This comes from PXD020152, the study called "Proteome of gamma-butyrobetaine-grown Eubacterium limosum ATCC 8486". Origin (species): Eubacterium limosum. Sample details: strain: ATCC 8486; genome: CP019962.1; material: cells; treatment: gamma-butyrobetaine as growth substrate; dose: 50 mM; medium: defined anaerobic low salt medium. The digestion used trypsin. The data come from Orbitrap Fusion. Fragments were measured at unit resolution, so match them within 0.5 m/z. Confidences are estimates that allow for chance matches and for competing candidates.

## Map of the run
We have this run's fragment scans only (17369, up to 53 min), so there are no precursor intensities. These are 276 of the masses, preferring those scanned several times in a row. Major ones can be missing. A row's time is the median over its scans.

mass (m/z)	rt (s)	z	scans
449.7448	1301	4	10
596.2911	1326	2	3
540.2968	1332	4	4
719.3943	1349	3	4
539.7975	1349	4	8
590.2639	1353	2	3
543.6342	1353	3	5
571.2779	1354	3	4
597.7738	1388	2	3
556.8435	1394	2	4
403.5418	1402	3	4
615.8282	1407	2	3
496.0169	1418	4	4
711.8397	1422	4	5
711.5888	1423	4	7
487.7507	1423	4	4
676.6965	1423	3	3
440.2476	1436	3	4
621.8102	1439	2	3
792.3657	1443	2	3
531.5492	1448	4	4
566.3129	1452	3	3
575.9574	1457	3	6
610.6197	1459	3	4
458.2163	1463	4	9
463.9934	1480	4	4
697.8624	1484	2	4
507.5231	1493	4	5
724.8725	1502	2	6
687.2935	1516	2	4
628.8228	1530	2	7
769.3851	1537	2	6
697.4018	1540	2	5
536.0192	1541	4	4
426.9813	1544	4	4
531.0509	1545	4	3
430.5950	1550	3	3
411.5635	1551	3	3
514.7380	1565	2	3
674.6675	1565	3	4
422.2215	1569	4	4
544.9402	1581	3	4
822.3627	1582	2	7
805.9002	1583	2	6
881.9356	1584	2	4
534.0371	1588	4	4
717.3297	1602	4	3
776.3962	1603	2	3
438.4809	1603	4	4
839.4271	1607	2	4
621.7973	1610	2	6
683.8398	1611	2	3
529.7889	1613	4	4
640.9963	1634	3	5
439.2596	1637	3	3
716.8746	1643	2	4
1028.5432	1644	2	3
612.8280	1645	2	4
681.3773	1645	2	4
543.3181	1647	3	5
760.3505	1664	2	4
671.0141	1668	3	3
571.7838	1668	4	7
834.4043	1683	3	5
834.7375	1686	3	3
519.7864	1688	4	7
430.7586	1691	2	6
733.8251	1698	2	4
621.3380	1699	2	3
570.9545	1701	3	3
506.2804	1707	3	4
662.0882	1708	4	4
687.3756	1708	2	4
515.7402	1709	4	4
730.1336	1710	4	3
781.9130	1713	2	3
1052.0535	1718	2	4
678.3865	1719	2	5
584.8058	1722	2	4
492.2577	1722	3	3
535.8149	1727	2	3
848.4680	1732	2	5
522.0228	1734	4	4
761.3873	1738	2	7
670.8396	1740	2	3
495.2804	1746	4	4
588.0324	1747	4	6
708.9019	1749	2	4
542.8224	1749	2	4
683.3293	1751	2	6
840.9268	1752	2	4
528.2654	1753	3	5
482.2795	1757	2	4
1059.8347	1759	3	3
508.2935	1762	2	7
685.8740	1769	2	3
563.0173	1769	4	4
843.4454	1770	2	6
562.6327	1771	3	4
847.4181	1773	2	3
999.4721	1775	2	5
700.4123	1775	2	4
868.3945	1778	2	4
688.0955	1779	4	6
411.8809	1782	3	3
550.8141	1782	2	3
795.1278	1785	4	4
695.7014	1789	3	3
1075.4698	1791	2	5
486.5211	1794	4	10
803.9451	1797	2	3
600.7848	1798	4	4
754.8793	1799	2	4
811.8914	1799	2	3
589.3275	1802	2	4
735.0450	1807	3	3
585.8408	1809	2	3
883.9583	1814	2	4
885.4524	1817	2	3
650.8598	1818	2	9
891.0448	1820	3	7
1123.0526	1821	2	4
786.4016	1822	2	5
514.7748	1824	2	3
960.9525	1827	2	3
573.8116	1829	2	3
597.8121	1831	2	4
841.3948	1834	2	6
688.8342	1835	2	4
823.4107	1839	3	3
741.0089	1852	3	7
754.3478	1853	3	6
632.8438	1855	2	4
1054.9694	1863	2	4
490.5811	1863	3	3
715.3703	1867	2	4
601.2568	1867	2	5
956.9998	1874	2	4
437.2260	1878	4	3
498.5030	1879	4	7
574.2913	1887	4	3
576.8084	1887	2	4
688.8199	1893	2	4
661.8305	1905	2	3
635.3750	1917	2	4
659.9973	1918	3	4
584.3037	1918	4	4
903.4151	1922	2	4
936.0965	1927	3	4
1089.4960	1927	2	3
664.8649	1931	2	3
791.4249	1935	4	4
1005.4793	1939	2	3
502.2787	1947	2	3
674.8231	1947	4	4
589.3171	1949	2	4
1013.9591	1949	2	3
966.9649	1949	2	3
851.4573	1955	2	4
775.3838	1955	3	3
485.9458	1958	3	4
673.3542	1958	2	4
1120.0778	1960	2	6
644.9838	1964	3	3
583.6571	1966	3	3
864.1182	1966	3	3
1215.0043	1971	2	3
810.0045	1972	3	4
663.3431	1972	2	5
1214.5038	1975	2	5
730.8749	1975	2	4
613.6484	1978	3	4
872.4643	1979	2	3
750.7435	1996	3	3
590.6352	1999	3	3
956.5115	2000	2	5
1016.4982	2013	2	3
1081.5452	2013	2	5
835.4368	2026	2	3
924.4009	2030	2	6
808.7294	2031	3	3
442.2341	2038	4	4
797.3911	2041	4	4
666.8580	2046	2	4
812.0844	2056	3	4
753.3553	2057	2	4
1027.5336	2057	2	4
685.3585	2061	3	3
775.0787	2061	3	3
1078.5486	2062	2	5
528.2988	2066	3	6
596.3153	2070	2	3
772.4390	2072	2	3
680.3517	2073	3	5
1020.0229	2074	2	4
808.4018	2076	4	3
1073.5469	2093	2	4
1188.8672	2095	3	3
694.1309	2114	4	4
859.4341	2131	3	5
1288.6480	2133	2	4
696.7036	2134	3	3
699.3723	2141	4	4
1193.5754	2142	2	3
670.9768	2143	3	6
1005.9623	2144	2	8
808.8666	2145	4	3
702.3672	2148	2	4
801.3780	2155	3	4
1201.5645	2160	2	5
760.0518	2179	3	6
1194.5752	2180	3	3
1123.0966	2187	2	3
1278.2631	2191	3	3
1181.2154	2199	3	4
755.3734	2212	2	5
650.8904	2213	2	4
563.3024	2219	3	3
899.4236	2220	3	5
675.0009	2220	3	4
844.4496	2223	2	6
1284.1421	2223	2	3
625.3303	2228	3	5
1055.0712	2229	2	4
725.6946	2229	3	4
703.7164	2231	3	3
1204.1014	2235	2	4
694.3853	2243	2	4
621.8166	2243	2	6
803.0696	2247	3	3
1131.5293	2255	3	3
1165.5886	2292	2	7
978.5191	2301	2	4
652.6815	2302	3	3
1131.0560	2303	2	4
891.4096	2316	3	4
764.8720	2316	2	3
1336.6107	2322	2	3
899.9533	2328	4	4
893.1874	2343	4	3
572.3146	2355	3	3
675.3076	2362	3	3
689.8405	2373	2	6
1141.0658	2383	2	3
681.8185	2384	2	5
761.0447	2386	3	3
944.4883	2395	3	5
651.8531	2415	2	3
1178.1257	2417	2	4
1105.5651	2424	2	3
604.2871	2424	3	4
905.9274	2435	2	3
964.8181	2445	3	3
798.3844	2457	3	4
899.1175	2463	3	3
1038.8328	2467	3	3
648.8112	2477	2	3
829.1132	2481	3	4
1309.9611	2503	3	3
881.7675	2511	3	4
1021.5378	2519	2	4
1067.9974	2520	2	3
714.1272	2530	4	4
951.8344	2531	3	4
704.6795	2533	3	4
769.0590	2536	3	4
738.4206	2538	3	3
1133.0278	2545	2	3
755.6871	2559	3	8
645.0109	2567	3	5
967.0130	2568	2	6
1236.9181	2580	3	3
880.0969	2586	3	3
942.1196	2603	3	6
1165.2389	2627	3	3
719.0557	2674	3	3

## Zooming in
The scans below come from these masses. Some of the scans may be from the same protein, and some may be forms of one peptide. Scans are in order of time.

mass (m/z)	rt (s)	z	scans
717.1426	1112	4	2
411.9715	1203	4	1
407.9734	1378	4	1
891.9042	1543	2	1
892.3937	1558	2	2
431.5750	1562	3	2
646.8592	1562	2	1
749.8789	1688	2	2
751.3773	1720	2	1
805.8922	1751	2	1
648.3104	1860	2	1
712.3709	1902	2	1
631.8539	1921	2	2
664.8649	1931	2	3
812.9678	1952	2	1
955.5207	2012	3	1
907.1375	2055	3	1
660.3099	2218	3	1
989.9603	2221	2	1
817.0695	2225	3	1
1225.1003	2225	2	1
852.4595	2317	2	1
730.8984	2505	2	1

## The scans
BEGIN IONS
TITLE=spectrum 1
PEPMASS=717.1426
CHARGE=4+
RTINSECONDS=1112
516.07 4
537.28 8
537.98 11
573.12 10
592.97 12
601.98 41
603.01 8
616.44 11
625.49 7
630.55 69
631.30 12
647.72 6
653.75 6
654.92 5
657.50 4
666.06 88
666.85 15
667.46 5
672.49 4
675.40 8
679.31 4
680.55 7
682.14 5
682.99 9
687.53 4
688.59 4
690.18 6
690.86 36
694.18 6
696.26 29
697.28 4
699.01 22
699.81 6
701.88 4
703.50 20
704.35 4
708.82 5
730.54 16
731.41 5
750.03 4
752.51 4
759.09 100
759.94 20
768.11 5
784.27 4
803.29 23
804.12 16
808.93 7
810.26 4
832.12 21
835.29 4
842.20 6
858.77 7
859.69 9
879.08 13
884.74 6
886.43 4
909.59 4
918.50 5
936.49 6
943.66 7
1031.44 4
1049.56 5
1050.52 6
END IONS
Peak labels: 537.28 is y10^2+; 601.98 is y11^2+ +E; 630.55 is y12^2+ +G; 666.06 is y13^2+ +A; 730.54 is y14^2+ +E; 759.09 is y15^2+ +G; 835.29 is b8; 936.49 is b9 +T; 1049.56 is b10 +I; 703.50 is b14^2+; 803.29 is b16^2+ +EA; 832.12 is b17^2+ +G; 573.12 is b6 or y17^3+
Putative peptide: VIEGSSYVTIVTVGEAGEPHPIIVGNVK via the M+1 peak (99%)
From: Pyridoxamine 5'-phosphate oxidase (B2M23_18585, A0AAC9QXM5)

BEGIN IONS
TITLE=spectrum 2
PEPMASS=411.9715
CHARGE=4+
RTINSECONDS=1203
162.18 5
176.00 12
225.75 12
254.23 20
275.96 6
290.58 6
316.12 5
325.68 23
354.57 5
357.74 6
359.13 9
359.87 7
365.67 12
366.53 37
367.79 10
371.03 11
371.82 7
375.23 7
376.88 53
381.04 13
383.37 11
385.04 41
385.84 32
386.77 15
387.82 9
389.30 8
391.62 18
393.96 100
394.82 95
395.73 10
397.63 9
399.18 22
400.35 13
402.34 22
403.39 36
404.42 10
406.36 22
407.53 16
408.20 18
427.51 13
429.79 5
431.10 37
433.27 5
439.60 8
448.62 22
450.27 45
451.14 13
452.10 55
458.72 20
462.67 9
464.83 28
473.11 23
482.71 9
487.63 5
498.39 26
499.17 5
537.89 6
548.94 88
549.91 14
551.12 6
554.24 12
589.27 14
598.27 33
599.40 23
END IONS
Peak labels: 498.39 is y9^2+; 548.94 is y10^2+ +T; 598.27 is y11^2+ +V; 254.23 is b2 +RP; 450.27 is b4 +PV; 225.75 is b4^2+; 325.68 is b6^2+ +VT; 433.27 is b4-NH3; 448.62 is y8^2+ or b8^2+; 451.14 is b4 M+1
Putative peptide: RPPVVTVM(ox)GHVDHGK (90%)
From: Translation initiation factor IF-2 (infB, A0ABT5UM31)

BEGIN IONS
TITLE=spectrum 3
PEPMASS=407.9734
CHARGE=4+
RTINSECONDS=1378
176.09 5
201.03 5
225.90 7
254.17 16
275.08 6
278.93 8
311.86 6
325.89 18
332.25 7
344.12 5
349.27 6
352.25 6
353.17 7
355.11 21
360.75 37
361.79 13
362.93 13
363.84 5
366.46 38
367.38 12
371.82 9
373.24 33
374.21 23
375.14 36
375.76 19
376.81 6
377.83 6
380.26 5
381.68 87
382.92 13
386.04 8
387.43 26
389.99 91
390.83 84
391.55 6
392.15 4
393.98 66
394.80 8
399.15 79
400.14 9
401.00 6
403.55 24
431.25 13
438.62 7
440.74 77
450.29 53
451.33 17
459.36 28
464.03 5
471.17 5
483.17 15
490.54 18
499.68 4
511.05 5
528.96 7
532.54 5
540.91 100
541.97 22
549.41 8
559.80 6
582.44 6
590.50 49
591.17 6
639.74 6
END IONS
Against scan 2, this peptide measures about 15.99 Da lighter. Shared peaks include scan 2's b2, b4 and b6^2+. Moved by the same mass, divided by the ion's charge: that scan's y9^2+ to 490.54, y10^2+ to 540.91, y11^2+ to 590.50.
Peak labels: 490.54 is y9^2+; 540.91 is y10^2+ +T; 590.50 is y11^2+ +V; 393.98 is y11^3+; 459.36 is y13^3+ +PV; 254.17 is b2 +RP; 450.29 is b4 +PV; 549.41 is b5 +V; 325.89 is b6^2+ +T; 375.14 is y7^2+ or b7^2+; 440.74 is y8^2+ or b8^2+; 403.55 is precursor-H2O^4+; 451.33 is b4 M+1
Putative peptide: RPPVVTVMGHVDHGK (99%)
From: Translation initiation factor IF-2 (infB, A0ABT5UM31)

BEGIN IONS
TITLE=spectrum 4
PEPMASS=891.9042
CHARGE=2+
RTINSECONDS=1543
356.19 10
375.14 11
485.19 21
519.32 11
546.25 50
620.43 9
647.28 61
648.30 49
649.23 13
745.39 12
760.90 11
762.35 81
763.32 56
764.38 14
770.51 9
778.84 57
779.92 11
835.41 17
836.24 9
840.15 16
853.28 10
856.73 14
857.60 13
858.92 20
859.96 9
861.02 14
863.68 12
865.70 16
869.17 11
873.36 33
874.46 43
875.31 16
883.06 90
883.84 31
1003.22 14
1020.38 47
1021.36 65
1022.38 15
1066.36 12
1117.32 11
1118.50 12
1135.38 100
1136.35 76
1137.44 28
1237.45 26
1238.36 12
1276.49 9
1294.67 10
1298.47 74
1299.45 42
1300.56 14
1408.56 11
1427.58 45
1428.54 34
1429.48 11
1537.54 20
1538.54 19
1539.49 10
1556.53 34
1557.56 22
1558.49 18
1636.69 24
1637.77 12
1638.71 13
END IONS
Peak labels: 375.14 is y3 +EVK; 546.25 is y5 +GN; 647.28 is y6 +T; 762.35 is y7 +D; 1020.38 is y9 +EE; 1135.38 is y10 +D; 1298.47 is y11 +Y; 1427.58 is y12 +E; 1556.53 is y13 +E; 778.84 is y13^2+; 835.41 is y14^2+ +L; 356.19 is b3 +ILE; 485.19 is b4 +E; 1021.36 is b8; 1237.45 is b10 +DT; 1408.56 is b12 +GN; 1537.54 is b13 +E; 1636.69 is b14 +V; 1276.49 is b11-H2O; 883.06 is precursor-H2O^2+; 1022.38 is b8 M+1; 1238.36 is b10 M+1; 1299.45 is y11 M+1; 1428.54 is y12 M+1; 1557.56 is y13 M+1; 1637.77 is b14 M+1
Putative peptide: ILEEYDEEDTGNEVK (99%)
From: Translation initiation factor IF-2 (infB, A0ABT5UM31)

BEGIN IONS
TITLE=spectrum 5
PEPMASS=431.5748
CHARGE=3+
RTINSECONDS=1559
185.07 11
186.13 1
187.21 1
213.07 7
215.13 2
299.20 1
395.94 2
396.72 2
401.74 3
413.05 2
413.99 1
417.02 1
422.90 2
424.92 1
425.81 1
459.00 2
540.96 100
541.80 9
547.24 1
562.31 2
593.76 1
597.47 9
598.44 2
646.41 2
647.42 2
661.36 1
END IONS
Peak labels: 401.74 is y7^2+; 540.96 is y9^2+ +YD; 597.47 is y10^2+ +I; 213.07 is b2 +VI; 562.31 is b5 +YDA; 185.07 is a2
Putative peptide: VIYDAIEDVKK (99%)
From: Translation initiation factor IF-2 (infB, A0ABT5UM31)

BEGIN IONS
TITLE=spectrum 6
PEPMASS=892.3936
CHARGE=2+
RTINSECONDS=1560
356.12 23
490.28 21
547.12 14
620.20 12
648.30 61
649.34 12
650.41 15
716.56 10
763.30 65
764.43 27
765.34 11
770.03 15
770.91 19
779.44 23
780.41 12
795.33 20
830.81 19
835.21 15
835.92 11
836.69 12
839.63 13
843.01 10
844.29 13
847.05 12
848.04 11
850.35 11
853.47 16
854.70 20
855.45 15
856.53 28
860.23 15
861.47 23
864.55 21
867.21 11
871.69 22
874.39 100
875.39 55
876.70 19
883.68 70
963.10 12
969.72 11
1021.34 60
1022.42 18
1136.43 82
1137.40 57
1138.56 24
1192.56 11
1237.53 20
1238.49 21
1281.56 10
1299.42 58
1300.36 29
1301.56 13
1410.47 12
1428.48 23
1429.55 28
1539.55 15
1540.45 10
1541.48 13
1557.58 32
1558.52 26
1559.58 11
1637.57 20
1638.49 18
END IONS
Peak labels: 490.28 is y4; 547.12 is y5 +G; 1021.34 is y9; 1136.43 is y10 +D; 1299.42 is y11 +Y; 650.41 is y11^2+; 1428.48 is y12 +E; 1557.58 is y13 +E; 779.44 is y13^2+; 835.92 is y14^2+ +L; 356.12 is b3 +ILE; 1237.53 is b10; 1637.57 is b14; 1410.47 is y12-H2O; 1539.55 is y13-H2O; 874.39 is b7-H2O; 620.20 is a5; 648.30 is y6 or b5; 763.30 is y7 or b6; 883.68 is precursor-H2O^2+; 875.39 is b7-H2O M+1; 1022.42 is y9 M+1; 1137.40 is y10 M+1; 1300.36 is y11 M+1; 1540.45 is y13-H2O M+1; 1558.52 is y13 M+1; 1638.49 is b14 M+1
Putative peptide: ILEEYDEEDTGN(deam)EVK (90%)
From: Translation initiation factor IF-2 (infB, A0ABT5UM31)

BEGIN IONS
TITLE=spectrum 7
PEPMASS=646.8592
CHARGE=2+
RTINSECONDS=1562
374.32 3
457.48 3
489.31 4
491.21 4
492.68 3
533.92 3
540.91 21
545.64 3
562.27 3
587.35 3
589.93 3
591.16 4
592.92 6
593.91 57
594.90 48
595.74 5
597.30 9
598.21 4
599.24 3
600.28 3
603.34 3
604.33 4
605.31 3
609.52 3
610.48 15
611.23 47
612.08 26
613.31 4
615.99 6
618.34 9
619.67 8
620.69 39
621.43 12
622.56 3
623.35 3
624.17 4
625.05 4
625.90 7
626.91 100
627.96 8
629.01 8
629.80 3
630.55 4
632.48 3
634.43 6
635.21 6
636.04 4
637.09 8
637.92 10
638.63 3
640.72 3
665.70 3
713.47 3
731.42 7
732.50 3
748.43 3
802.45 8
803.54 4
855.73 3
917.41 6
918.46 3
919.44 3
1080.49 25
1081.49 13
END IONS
The same neutral mass as scan 5, in a different charge state and at about the same time. The peaks in common include scan 5's b5, y9^2+ and y10^2+.
Peak labels: 374.32 is y3 +VKK; 489.31 is y4 +D; 618.34 is y5 +E; 731.42 is y6 +I; 802.45 is y7 +A; 917.41 is y8 +D; 1080.49 is y9 +Y; 540.91 is y9^2+; 597.30 is y10^2+ +I; 491.21 is b4; 562.27 is b5 +A; 919.44 is b8 +IED; 600.28 is y5-H2O; 713.47 is y6-H2O; 637.92 is precursor-H2O^2+; 732.50 is y6 M+1; 803.54 is y7 M+1; 918.46 is y8 M+1; 1081.49 is y9 M+1
Putative peptide: VIYDAIEDVKK (90%)
From: Translation initiation factor IF-2 (infB, A0ABT5UM31)

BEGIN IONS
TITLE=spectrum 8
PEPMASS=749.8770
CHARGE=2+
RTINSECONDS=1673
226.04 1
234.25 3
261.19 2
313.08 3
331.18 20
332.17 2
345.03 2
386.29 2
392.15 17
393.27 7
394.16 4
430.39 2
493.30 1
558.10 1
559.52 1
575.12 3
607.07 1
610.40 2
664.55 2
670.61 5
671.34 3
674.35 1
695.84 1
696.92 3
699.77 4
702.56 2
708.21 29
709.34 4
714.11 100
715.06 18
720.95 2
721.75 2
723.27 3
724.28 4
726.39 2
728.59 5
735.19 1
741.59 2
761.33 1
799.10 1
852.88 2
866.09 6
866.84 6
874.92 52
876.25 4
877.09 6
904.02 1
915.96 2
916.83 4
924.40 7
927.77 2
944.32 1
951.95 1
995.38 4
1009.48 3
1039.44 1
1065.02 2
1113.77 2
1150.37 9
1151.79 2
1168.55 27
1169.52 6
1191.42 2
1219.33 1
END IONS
Peak labels: 331.18 is y3 +PSK; 708.21 is y6 +YDV; 924.40 is y8 +SE; 995.38 is y9 +A; 575.12 is b5; 1168.55 is b10; 313.08 is y3-H2O; 1150.37 is b10-H2O; 709.34 is y6 M+1; 1169.52 is b10 M+1
Putative peptide: VYQLASEYDVPSK (99%)
From: Translation initiation factor IF-2 (infB, A0ABT5UM31)

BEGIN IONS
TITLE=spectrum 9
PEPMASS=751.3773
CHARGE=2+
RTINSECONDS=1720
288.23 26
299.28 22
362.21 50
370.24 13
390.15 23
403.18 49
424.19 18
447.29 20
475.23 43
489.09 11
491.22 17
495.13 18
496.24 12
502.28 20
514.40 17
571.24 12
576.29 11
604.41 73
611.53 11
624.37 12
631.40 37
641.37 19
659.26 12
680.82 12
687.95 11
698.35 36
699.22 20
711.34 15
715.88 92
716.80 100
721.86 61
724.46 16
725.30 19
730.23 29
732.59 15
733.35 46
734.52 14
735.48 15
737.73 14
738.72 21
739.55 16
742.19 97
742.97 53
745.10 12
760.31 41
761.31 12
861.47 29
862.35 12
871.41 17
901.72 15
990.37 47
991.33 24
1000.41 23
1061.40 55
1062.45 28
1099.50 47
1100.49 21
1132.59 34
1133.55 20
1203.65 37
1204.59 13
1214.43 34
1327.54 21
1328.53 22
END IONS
Peak labels: 288.23 is y2 +IR; 403.18 is y3 +D; 502.28 is y4 +V; 631.40 is y5 +E; 760.31 is y6 +E; 861.47 is y7 +T; 990.37 is y8 +E; 1061.40 is y9 +A; 1132.59 is y10 +A; 1203.65 is y11 +A; 299.28 is b3 +NAL; 370.24 is b4 +A; 641.37 is b7 +AAE; 871.41 is b9 +TE; 1000.41 is b10 +E; 1099.50 is b11 +V; 1214.43 is b12 +D; 1327.54 is b13 +I; 424.19 is b5-NH3; 495.13 is b6-NH3; 624.37 is b7-NH3; 724.46 is b8-H2O; 725.30 is b8-NH3; 761.31 is y6 M+1; 862.35 is y7 M+1; 991.33 is y8 M+1; 1062.45 is y9 M+1; 1100.49 is b11 M+1; 1133.55 is y10 M+1; 1204.59 is y11 M+1
Putative peptide: NALAAAETEEVDIR (99%)
From: Translation initiation factor IF-2 (infB, A0ABT5UM31)

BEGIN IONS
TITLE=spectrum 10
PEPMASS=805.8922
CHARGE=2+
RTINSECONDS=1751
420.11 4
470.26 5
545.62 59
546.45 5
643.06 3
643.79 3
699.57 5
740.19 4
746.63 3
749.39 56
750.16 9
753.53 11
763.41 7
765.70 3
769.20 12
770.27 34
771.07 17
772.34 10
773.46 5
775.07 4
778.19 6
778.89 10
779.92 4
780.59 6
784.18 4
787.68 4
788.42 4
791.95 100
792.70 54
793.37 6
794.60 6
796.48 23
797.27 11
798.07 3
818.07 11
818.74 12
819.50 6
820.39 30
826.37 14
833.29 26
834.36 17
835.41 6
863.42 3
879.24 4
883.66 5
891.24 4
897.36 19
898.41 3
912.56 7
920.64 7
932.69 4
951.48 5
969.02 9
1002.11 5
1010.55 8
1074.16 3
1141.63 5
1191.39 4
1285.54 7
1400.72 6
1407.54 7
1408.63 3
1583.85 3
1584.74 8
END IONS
Peak labels: 420.11 is y4; 769.20 is y7 +SYV; 826.37 is y8 +G; 897.36 is y9 +A; 1010.55 is y10 +I; 1141.63 is y11 +M; 1285.54 is y13 +GS; 1400.72 is y14 +N(deam); 749.39 is y15^2+ +P; 470.26 is b5; 1191.39 is b12; 1407.54 is b14 +TD; 898.41 is y9 M+1; 1408.63 is b14 M+1
Putative peptide: IPN(deam)GSMIAGSYVTDGK (98%)
From: Translation initiation factor IF-2 (infB, A0ABT5UM31)

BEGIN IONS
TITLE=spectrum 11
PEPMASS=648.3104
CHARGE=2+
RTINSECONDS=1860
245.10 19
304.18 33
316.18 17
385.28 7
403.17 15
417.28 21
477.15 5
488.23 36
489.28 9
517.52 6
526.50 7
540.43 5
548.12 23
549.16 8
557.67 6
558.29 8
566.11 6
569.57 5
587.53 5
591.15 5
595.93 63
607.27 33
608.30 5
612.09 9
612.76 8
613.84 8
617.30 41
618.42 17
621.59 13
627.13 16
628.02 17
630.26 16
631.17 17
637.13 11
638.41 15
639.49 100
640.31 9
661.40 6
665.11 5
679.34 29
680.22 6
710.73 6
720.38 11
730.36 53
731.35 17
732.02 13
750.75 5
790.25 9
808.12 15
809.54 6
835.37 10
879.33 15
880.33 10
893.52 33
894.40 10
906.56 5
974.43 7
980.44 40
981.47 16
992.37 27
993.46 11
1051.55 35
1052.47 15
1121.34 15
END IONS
Peak labels: 304.18 is y2 +ER; 417.28 is y3 +I; 488.23 is y4 +A; 617.30 is y5 +E; 730.36 is y6 +L; 893.52 is y7 +Y; 980.44 is y8 +S; 1051.55 is y9 +A; 526.50 is y9^2+; 245.10 is b2 +DE; 316.18 is b3 +A; 403.17 is b4 +S; 566.11 is b5 +Y; 679.34 is b6 +L; 879.33 is b8 +EA; 992.37 is b9 +I; 385.28 is b4-H2O; 661.40 is b6-H2O; 790.25 is b7-H2O; 974.43 is b9-H2O; 639.49 is precursor-H2O^2+; 489.28 is y4 M+1; 618.42 is y5 M+1; 680.22 is b6 M+1; 731.35 is y6 M+1; 880.33 is b8 M+1; 894.40 is y7 M+1; 981.47 is y8 M+1; 993.46 is b9 M+1; 1052.47 is y9 M+1
Putative peptide: DEASYLEAIER (99%)
From: Dihydroorotate dehydrogenase (pyrD, A0AAC9QSY9)

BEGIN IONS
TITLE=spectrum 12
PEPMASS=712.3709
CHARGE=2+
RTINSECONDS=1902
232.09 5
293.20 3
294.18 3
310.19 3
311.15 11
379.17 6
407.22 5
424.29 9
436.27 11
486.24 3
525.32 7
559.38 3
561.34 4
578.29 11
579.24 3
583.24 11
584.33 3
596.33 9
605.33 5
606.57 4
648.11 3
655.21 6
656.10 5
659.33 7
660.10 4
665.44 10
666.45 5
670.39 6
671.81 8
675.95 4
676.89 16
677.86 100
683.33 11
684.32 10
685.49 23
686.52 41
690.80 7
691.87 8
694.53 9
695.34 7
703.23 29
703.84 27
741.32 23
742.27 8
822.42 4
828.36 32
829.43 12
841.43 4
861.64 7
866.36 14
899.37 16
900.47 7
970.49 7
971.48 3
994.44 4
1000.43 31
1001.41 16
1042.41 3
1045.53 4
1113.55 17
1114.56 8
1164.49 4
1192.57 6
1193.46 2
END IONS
Peak labels: 232.09 is y2 +GR; 379.17 is y3 +F; 436.27 is y4 +G; 583.24 is y5 +F; 684.32 is y6 +T; 741.32 is y7 +G; 828.36 is y8 +S; 899.37 is y9 +A; 1000.43 is y10 +T; 1113.55 is y11 +L; 311.15 is b3 +NPV; 424.29 is b4 +L; 525.32 is b5 +T; 596.33 is b6 +A; 683.33 is b7 +S; 841.43 is b9 +GT; 1045.53 is b11 +FG; 1192.57 is b12 +F; 293.20 is b3-H2O; 294.18 is b3-NH3; 407.22 is b4-NH3; 578.29 is b6-H2O; 665.44 is b7-H2O; 970.49 is b10-H2O; 703.23 is precursor-H2O^2+; 584.33 is y5 M+1; 666.45 is b7-H2O M+1; 742.27 is y7 M+1; 829.43 is y8 M+1; 900.47 is y9 M+1; 1001.41 is y10 M+1; 1114.56 is y11 M+1; 1193.46 is b12 M+1
Putative peptide: NPVLTASGTFGFGR (99%)
From: Dihydroorotate dehydrogenase (pyrD, A0AAC9QSY9)

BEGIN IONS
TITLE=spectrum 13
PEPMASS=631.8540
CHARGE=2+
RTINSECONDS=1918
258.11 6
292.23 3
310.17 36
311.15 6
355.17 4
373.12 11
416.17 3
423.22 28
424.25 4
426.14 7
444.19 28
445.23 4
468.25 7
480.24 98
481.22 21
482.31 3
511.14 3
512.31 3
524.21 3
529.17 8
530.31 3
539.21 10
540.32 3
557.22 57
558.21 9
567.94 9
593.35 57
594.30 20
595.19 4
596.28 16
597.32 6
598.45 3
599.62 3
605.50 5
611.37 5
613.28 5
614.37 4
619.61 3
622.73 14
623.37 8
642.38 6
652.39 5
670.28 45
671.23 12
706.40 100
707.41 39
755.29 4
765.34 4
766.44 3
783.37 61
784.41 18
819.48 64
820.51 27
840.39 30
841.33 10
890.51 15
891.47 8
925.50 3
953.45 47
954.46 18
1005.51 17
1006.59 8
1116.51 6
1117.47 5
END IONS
Peak labels: 310.17 is y2 +YK; 423.22 is y3 +I; 480.24 is y4 +G; 593.35 is y5 +I; 706.40 is y6 +I; 819.48 is y7 +I; 890.51 is y8 +A; 1005.51 is y9 +D; 567.94 is y10^2+ +E; 596.28 is y11^2+ +G; 258.11 is b3 +AGE; 373.12 is b4 +D; 444.19 is b5 +A; 557.22 is b6 +I; 670.28 is b7 +I; 783.37 is b8 +I; 840.39 is b9 +G; 953.45 is b10 +I; 1116.51 is b11 +Y; 355.17 is b4-H2O; 426.14 is b5-H2O; 539.21 is b6-H2O; 652.39 is b7-H2O; 765.34 is b8-H2O; 416.17 is a5; 529.17 is a6; 642.38 is a7; 925.50 is a10; 622.73 is precursor-H2O^2+; 424.25 is y3 M+1; 445.23 is b5 M+1; 481.22 is y4 M+1; 540.32 is b6-H2O M+1; 558.21 is b6 M+1; 594.30 is y5 M+1; 671.23 is b7 M+1; 707.41 is y6 M+1; 766.44 is b8-H2O M+1; 784.41 is b8 M+1; 820.51 is y7 M+1; 841.33 is b9 M+1; 891.47 is y8 M+1; 954.46 is b10 M+1; 1006.59 is y9 M+1; 1117.47 is b11 M+1
Putative peptide: AGEDAIIIGIYK (99%)
From: Pyridoxamine 5'-phosphate oxidase (B2M23_18585, A0AAC9QXM5)

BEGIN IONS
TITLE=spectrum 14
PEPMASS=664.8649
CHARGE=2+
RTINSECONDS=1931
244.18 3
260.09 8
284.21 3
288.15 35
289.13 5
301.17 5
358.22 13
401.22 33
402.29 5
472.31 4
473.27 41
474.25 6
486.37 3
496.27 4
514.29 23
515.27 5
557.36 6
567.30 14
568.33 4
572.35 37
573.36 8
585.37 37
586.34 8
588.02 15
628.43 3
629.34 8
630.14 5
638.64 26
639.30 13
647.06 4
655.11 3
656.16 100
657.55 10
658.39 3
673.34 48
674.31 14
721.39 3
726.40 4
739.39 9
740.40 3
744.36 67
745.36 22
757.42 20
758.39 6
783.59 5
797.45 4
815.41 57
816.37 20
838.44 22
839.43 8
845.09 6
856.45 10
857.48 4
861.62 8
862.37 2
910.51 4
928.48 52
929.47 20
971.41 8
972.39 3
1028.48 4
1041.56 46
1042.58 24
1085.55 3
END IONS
Peak labels: 244.18 is y2 +PK; 301.17 is y3 +G; 358.22 is y4 +G; 473.27 is y5 +D; 572.35 is y6 +V; 673.34 is y7 +T; 744.36 is y8 +A; 815.41 is y9 +A; 928.48 is y10 +L; 1041.56 is y11 +I; 288.15 is b2 +TW; 401.22 is b3 +I; 514.29 is b4 +L; 585.37 is b5 +A; 757.42 is b7 +AT; 856.45 is b8 +V; 971.41 is b9 +D; 1028.48 is b10 +G; 1085.55 is b11 +G; 284.21 is y3-NH3; 726.40 is y8-H2O; 797.45 is y9-H2O; 910.51 is y10-H2O; 496.27 is b4-H2O; 567.30 is b5-H2O; 739.39 is b7-H2O; 838.44 is b8-H2O; 260.09 is a2; 486.37 is a4; 557.36 is a5; 628.43 is a6; 656.16 is precursor-H2O^2+; 402.29 is b3 M+1; 474.25 is y5 M+1; 515.27 is b4 M+1; 573.36 is y6 M+1; 586.34 is b5 M+1; 674.31 is y7 M+1; 740.40 is b7-H2O M+1; 745.36 is y8 M+1; 758.39 is b7 M+1; 816.37 is y9 M+1; 839.43 is b8-H2O M+1; 857.48 is b8 M+1; 929.47 is y10 M+1; 972.39 is b9 M+1; 1042.58 is y11 M+1
Putative peptide: TWILAATVDGGPK (99%)
From: Pyridoxamine 5'-phosphate oxidase (B2M23_18585, A0AAC9QXM5)

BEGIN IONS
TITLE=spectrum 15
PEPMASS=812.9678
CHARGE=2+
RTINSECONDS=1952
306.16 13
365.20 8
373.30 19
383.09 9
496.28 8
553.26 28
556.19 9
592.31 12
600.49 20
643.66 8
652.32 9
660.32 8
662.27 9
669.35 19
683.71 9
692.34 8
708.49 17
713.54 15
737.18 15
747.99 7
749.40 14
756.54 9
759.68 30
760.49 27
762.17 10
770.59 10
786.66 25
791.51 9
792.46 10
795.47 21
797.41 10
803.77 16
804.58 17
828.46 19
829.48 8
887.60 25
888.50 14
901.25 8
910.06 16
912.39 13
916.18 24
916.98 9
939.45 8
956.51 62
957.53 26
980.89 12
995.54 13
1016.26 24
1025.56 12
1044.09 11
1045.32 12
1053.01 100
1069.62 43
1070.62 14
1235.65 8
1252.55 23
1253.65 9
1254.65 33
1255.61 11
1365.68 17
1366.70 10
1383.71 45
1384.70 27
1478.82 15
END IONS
Peak labels: 373.30 is y3 +IIK; 600.49 is y5 +NI; 713.54 is y6 +I; 828.46 is y7 +D; 956.51 is y8 +Q; 1069.62 is y9 +I; 1254.65 is y11 +GQ; 1383.71 is y12 +E; 692.34 is y12^2+; 756.54 is y13^2+ +Q; 556.19 is b5; 669.35 is b6 +I; 797.41 is b7 +Q; 912.39 is b8 +D; 1025.56 is b9 +I; 1252.55 is b11 +NI; 1365.68 is b12 +I; 1478.82 is b13 +I; 939.45 is y8-NH3; 652.32 is b6-NH3; 1235.65 is b11-NH3; 803.77 is precursor-H2O^2+; 829.48 is y7 M+1; 957.53 is y8 M+1; 1070.62 is y9 M+1; 1253.65 is b11 M+1; 1255.61 is y11 M+1; 1384.70 is y12 M+1
Putative peptide: IQEGQIQDINIIIK (99%)
From: Translation initiation factor IF-2 (infB, A0ABT5UM31)

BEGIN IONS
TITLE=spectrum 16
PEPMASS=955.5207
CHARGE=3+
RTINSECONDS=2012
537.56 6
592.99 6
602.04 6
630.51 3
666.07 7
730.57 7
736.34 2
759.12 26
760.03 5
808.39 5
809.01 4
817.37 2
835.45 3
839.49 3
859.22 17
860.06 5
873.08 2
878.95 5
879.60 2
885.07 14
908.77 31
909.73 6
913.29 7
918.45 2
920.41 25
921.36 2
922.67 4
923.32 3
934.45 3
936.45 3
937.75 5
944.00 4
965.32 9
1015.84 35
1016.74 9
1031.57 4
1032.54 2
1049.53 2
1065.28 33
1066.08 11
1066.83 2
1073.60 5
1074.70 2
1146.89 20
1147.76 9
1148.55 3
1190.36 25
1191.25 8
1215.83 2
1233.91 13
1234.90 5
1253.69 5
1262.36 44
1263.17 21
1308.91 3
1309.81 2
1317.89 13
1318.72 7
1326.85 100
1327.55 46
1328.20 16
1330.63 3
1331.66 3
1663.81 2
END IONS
Peak labels: 839.49 is y8; 1073.60 is y10 +PH; 537.56 is y10^2+; 602.04 is y11^2+ +E; 630.51 is y12^2+ +G; 730.57 is y14^2+ +EA; 808.39 is y16^2+ +VG; 859.22 is y17^2+ +T; 908.77 is y18^2+ +V; 965.32 is y19^2+ +I; 1015.84 is y20^2+ +T; 1065.28 is y21^2+ +V; 1146.89 is y22^2+ +Y; 1190.36 is y23^2+ +S; 1233.91 is y24^2+ +S; 1262.36 is y25^2+ +G; 1326.85 is y26^2+ +E; 885.07 is y26^3+; 736.34 is b7; 835.45 is b8 +V; 936.45 is b9 +T; 1049.53 is b10 +I; 1317.89 is y26-H2O^2+; 817.37 is b8-H2O; 918.45 is b9-H2O; 1031.57 is b10-H2O; 759.12 is y15^2+ or b15-H2O^2+; 1032.54 is b10-H2O M+1; 1074.70 is y10 M+1
Putative peptide: VIEGSSYVTIVTVGEAGEPHPIIVGNVK (99%)
From: Pyridoxamine 5'-phosphate oxidase (B2M23_18585, A0AAC9QXM5)

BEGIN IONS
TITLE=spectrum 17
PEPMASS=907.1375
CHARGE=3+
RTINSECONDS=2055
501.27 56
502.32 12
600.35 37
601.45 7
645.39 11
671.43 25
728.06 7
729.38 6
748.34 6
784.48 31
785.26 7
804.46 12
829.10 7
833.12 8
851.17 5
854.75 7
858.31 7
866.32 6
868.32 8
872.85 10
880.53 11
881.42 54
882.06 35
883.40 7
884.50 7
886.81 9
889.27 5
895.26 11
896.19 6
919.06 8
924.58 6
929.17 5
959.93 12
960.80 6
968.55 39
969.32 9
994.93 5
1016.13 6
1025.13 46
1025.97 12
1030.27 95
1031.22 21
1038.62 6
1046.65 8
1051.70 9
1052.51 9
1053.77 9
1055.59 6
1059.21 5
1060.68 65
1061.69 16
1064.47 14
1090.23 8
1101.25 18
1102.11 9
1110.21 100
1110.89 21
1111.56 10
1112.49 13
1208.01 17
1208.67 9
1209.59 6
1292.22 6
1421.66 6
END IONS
Peak labels: 501.27 is y5; 600.35 is y6 +V; 671.43 is y7 +A; 784.48 is y8 +I; 883.40 is y9 +V; 1055.59 is y11 +GD; 1112.49 is y12 +G; 1064.47 is b9; 1421.66 is b12 +VEE; 804.46 is b13^2+ +W; 833.12 is b14^2+ +G; 919.06 is b16^2+ +GD; 968.55 is b17^2+ +V; 1025.13 is b18^2+ +I; 1060.68 is b19^2+ +A; 1110.21 is b20^2+ +V; 1208.01 is b22^2+ +PV; 1038.62 is y11-NH3; 1016.13 is b18-H2O^2+; 1101.25 is b20-H2O^2+; 959.93 is b17-NH3^2+ or b17-H2O^2+; 1051.70 is b19-H2O^2+ or y20-NH3^2+; 502.32 is y5 M+1; 601.45 is y6 M+1
Putative peptide: QELTEHNLVVEEWGGDVIAVPVSAK (99%)
From: Translation initiation factor IF-2 (infB, A0ABT5UM31)

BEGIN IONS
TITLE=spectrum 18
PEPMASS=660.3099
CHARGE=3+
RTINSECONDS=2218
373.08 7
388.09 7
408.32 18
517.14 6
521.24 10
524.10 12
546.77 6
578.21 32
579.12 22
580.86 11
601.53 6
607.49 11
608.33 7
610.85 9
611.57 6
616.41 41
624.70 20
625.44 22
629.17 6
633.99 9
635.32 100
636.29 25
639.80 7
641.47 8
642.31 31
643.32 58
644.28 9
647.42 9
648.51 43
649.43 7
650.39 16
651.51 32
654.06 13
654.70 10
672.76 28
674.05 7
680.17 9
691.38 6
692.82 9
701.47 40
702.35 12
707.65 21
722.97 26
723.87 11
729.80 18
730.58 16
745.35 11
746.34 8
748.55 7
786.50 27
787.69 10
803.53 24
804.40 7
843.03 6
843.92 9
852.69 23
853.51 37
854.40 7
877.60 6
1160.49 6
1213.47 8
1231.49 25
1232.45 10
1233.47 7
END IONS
Peak labels: 408.32 is y3 +C(cam)TK; 521.24 is y4 +L; 578.21 is y5 +G; 635.32 is y6 +G; 748.55 is y7 +L; 641.47 is y12^2+; 722.97 is y13^2+ +Y; 1160.49 is b9; 580.86 is b9^2+; 1231.49 is b10 +A; 616.41 is b10^2+; 672.76 is b11^2+ +L; 701.47 is b12^2+ +G; 729.80 is b13^2+ +G; 786.50 is b14^2+ +L; 388.09 is b3-H2O; 517.14 is b4-H2O; 680.17 is b5-H2O; 1213.47 is b10-H2O; 607.49 is b10-H2O^2+; 636.29 is y6 M+1; 1232.45 is b10 M+1
Putative peptide: EFEEYYDLAALGGLC(cam)TK (99%)
From: Dihydroorotate dehydrogenase (pyrD, A0AAC9QSY9)

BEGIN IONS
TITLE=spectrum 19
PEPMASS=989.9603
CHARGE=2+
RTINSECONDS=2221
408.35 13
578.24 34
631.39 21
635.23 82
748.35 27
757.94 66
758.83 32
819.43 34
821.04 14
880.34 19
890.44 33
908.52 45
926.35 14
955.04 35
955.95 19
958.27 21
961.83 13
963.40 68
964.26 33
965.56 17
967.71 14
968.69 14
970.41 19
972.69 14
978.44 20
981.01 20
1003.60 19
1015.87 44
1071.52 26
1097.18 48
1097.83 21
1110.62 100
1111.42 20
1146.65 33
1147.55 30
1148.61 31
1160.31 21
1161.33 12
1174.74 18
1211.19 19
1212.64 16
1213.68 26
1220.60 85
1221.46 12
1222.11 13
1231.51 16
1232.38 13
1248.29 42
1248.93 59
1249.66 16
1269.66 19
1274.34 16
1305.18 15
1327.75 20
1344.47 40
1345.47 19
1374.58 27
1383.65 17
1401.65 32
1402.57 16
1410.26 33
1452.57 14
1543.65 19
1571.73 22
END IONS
Same neutral mass as scan 18, in a different charge state and at about the same time. The peaks in common include scan 18's b9, b10, y5, y6 and y7.
Peak labels: 578.24 is y5; 635.23 is y6 +G; 748.35 is y7 +L; 819.43 is y8 +A; 890.44 is y9 +A; 1003.60 is y10 +L; 1160.31 is b9; 1231.51 is b10 +A; 1344.47 is b11 +L; 1401.65 is b12 +G; 1571.73 is b14 +GL; 958.27 is b7-H2O; 1383.65 is b12-H2O; 1543.65 is a14; 981.01 is precursor-H2O^2+; 1161.33 is b9 M+1; 1232.38 is b10 M+1; 1345.47 is b11 M+1; 1402.57 is b12 M+1
Putative peptide: EFEEYYDLAALGGLC(cam)TK (90%)
From: Dihydroorotate dehydrogenase (pyrD, A0AAC9QSY9)

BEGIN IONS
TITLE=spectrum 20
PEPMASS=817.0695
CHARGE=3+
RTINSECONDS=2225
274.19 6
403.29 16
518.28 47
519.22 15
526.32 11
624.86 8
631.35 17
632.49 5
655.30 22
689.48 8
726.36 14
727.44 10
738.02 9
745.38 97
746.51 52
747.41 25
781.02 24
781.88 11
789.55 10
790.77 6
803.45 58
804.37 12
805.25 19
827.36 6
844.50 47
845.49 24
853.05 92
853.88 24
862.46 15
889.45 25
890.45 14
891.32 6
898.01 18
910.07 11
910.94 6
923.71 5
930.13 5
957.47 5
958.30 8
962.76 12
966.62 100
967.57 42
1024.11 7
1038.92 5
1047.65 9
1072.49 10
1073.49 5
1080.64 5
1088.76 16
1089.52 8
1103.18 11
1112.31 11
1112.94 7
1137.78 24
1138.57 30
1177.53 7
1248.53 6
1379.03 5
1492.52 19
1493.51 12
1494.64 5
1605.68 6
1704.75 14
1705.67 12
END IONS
Peak labels: 274.19 is y2 +VR; 403.29 is y3 +E; 518.28 is y4 +D; 631.35 is y5 +I; 745.38 is y6 +N; 844.50 is y7 +V; 1072.49 is y9 +DL; 781.02 is y13^2+; 862.46 is y14^2+ +Y; 898.01 is y15^2+ +A; 962.76 is y16^2+ +E; 1047.65 is y18^2+ +GL; 1112.31 is y19^2+ +E; 526.32 is b5; 655.30 is b6 +E; 726.36 is b7 +A; 889.45 is b8 +Y; 1177.53 is b10 +C(cam)Q; 1248.53 is b11 +A; 624.86 is b11^2+; 689.48 is b12^2+ +E; 1492.52 is b13 +D; 1605.68 is b14 +L; 803.45 is b14^2+; 1704.75 is b15 +V; 853.05 is b15^2+; 910.07 is b16^2+ +N; 966.62 is b17^2+ +I; 1024.11 is b18^2+ +D; 1088.76 is b19^2+ +E; 827.36 is y7-NH3; 1103.18 is y19-H2O^2+; 738.02 is b13-H2O^2+; 519.22 is y4 M+1; 632.49 is y5 M+1; 746.51 is y6 M+1; 845.49 is y7 M+1; 890.45 is b8 M+1; 1073.49 is y9 M+1; 1493.51 is b13 M+1; 1705.67 is b15 M+1
Putative peptide: IIEGLEAYC(cam)QAEDLVNIDEVR (99%)
From: Dihydroorotate dehydrogenase (pyrD, A0AAC9QSY9)

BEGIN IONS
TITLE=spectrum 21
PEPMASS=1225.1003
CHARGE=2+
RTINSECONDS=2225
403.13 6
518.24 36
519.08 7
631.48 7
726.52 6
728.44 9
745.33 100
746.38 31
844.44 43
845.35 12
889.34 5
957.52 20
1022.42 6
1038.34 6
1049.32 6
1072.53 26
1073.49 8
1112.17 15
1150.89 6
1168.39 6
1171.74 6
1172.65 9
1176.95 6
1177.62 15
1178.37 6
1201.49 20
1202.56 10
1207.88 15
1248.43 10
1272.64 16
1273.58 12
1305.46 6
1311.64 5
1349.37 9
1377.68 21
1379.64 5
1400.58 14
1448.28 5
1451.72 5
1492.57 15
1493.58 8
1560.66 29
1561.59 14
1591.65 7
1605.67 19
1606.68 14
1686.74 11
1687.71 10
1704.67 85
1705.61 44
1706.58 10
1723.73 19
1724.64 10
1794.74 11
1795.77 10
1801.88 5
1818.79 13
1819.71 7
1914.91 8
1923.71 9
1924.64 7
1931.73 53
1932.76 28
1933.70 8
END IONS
Same neutral mass as scan 20, in a different charge state and at about the same time. Shared peaks include scan 20's b14, b15, y3, y4, y6, y7, y9 and y19^2+.
Peak labels: 403.13 is y3 +EVR; 518.24 is y4 +D; 745.33 is y6 +NI; 844.44 is y7 +V; 957.52 is y8 +L; 1072.53 is y9 +D; 1201.49 is y10 +E; 1272.64 is y11 +A; 1400.58 is y12 +Q; 1560.66 is y13 +C(cam); 1723.73 is y14 +Y; 1794.74 is y15 +A; 1923.71 is y16 +E; 1112.17 is y19^2+ +EGL; 1168.39 is y20^2+ +I; 726.52 is b7; 889.34 is b8 +Y; 1049.32 is b9 +C(cam); 1177.62 is b10 +Q; 1248.43 is b11 +A; 1377.68 is b12 +E; 1492.57 is b13 +D; 1605.67 is b14 +L; 1704.67 is b15 +V; 1818.79 is b16 +N; 1931.73 is b17 +I; 1038.34 is y18-H2O^2+; 1686.74 is b15-H2O; 1801.88 is b16-NH3; 1914.91 is b17-NH3; 519.08 is y4 M+1; 746.38 is y6 M+1; 845.35 is y7 M+1; 1073.49 is y9 M+1; 1202.56 is y10 M+1; 1273.58 is y11 M+1; 1493.58 is b13 M+1; 1561.59 is y13 M+1; 1606.68 is b14 M+1; 1705.61 is b15 M+1; 1724.64 is y14 M+1; 1795.77 is y15 M+1; 1819.71 is b16 M+1; 1924.64 is y16 M+1; 1932.76 is b17 M+1
Putative peptide: IIEGLEAYC(cam)QAEDLVNIDEVR (99%)
From: Dihydroorotate dehydrogenase (pyrD, A0AAC9QSY9)

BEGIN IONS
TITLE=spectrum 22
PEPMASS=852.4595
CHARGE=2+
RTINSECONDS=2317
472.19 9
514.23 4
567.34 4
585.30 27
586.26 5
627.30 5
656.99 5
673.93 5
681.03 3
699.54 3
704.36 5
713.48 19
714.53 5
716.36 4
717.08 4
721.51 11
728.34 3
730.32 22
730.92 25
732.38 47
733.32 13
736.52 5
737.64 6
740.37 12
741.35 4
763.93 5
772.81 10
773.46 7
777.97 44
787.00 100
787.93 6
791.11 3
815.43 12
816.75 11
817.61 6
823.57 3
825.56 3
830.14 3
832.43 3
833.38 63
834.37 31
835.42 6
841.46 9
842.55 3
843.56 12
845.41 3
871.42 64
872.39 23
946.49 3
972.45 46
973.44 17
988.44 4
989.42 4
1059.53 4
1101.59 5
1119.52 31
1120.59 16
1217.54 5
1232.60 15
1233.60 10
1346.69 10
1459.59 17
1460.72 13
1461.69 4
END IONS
Peak labels: 871.42 is y8; 972.45 is y9 +T; 1119.52 is y10 +F; 1232.60 is y11 +I; 1460.72 is y13 +EV; 472.19 is b4; 585.30 is b5 +I; 732.38 is b6 +F; 833.38 is b7 +T; 1059.53 is b9 +PE; 1217.54 is b11 +SA; 1346.69 is b12 +E; 1459.59 is b13 +L; 730.32 is b13^2+; 787.00 is b14^2+ +L; 627.30 is y6-H2O; 1101.59 is y10-H2O; 567.34 is b5-H2O; 815.43 is b7-H2O; 704.36 is a6; 843.56 is precursor-H2O^2+; 586.26 is b5 M+1; 733.32 is b6 M+1; 834.37 is b7 M+1; 872.39 is y8 M+1; 973.44 is y9 M+1; 1120.59 is y10 M+1; 1233.60 is y11 M+1; 1461.69 is y13 M+1
Putative peptide: DKEVIFTPESAELLL (99%)
From: Pyridoxamine 5'-phosphate oxidase (B2M23_18585, A0AAC9QXM5)

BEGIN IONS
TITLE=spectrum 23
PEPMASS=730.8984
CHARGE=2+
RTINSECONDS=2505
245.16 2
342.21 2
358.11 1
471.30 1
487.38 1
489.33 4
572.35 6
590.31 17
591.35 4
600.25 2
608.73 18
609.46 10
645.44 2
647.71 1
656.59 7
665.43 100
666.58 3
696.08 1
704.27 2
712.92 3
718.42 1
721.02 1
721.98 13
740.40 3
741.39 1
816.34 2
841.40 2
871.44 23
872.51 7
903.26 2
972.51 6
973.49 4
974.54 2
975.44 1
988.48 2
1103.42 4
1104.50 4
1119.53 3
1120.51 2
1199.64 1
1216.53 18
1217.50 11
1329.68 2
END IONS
Against scan 22, the neutral mass is about 243.12 Da lighter. Shared peaks include that scan's y8, y9 and y10. Moved by the same mass: scan 22's b5 to 342.21 (b3 here), b6 to 489.33 (b4 here), b7 to 590.31 (b5 here), b9 to 816.34 (b7 here), b12 to 1103.42 (b10 here).
Peak labels: 245.16 is y2 +LL; 871.44 is y8; 972.51 is y9 +T; 1119.53 is y10 +F; 342.21 is b3 +EVI; 489.33 is b4 +F; 590.31 is b5 +T; 816.34 is b7 +PE; 903.26 is b8 +S; 1103.42 is b10 +AE; 1216.53 is b11 +L; 1329.68 is b12 +L; 572.35 is b5-H2O; 721.98 is precursor-H2O^2+; 591.35 is b5 M+1; 872.51 is y8 M+1; 973.49 is y9 M+1; 1104.50 is b10 M+1; 1120.51 is y10 M+1; 1217.50 is b11 M+1
Putative peptide: EVIFTPESAELLL (99%)
From: Pyridoxamine 5'-phosphate oxidase (B2M23_18585, A0AAC9QXM5)

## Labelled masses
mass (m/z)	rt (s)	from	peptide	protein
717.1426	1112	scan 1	VIEGSSYVTIVTVGEAGEPHPIIVGNVK via the M+1 peak	Pyridoxamine 5'-phosphate oxidase (A0AAC9QXM5)
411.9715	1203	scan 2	RPPVVTVM(ox)GHVDHGK	infB
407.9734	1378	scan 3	RPPVVTVMGHVDHGK	infB
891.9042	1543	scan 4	ILEEYDEEDTGNEVK	infB
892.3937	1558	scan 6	ILEEYDEEDTGN(deam)EVK	infB
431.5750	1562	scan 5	VIYDAIEDVKK	infB
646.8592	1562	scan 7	VIYDAIEDVKK	infB
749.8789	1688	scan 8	VYQLASEYDVPSK	infB
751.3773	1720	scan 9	NALAAAETEEVDIR	infB
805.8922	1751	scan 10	IPN(deam)GSMIAGSYVTDGK	infB
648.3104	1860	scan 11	DEASYLEAIER	pyrD
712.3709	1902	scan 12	NPVLTASGTFGFGR	pyrD
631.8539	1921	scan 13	AGEDAIIIGIYK	Pyridoxamine 5'-phosphate oxidase (A0AAC9QXM5)
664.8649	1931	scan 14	TWILAATVDGGPK	Pyridoxamine 5'-phosphate oxidase (A0AAC9QXM5)
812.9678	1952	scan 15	IQEGQIQDINIIIK	infB
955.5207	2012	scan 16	VIEGSSYVTIVTVGEAGEPHPIIVGNVK	Pyridoxamine 5'-phosphate oxidase (A0AAC9QXM5)
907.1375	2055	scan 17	QELTEHNLVVEEWGGDVIAVPVSAK	infB
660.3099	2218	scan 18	EFEEYYDLAALGGLC(cam)TK	pyrD
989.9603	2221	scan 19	EFEEYYDLAALGGLC(cam)TK	pyrD
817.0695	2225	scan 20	IIEGLEAYC(cam)QAEDLVNIDEVR	pyrD
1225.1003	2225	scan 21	IIEGLEAYC(cam)QAEDLVNIDEVR	pyrD
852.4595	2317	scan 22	DKEVIFTPESAELLL	Pyridoxamine 5'-phosphate oxidase (A0AAC9QXM5)
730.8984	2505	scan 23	EVIFTPESAELLL	Pyridoxamine 5'-phosphate oxidase (A0AAC9QXM5)

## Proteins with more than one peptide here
- Scans 1, 13, 14, 16, 22 and 23: 5 peptides of Pyridoxamine 5'-phosphate oxidase (B2M23_18585, A0AAC9QXM5). These scans cover residues 10-49, 63-75 and 87-101 of its 101 residues.
- Scans 2, 3, 4, 5, 6, 7, 8, 9, 10, 15 and 17: 8 peptides of Translation initiation factor IF-2 (infB, A0ABT5UM31). These scans cover residues 6-18, 293-322, 430-454, 598-611, 670-683, 687-697 and 723-738 of its 806 residues.
- Scans 11, 12, 18, 19, 20 and 21: 4 peptides of Dihydroorotate dehydrogenase (pyrD, A0AAC9QSY9). These scans cover residues 16-46, 105-115 and 278-298 of its 302 residues.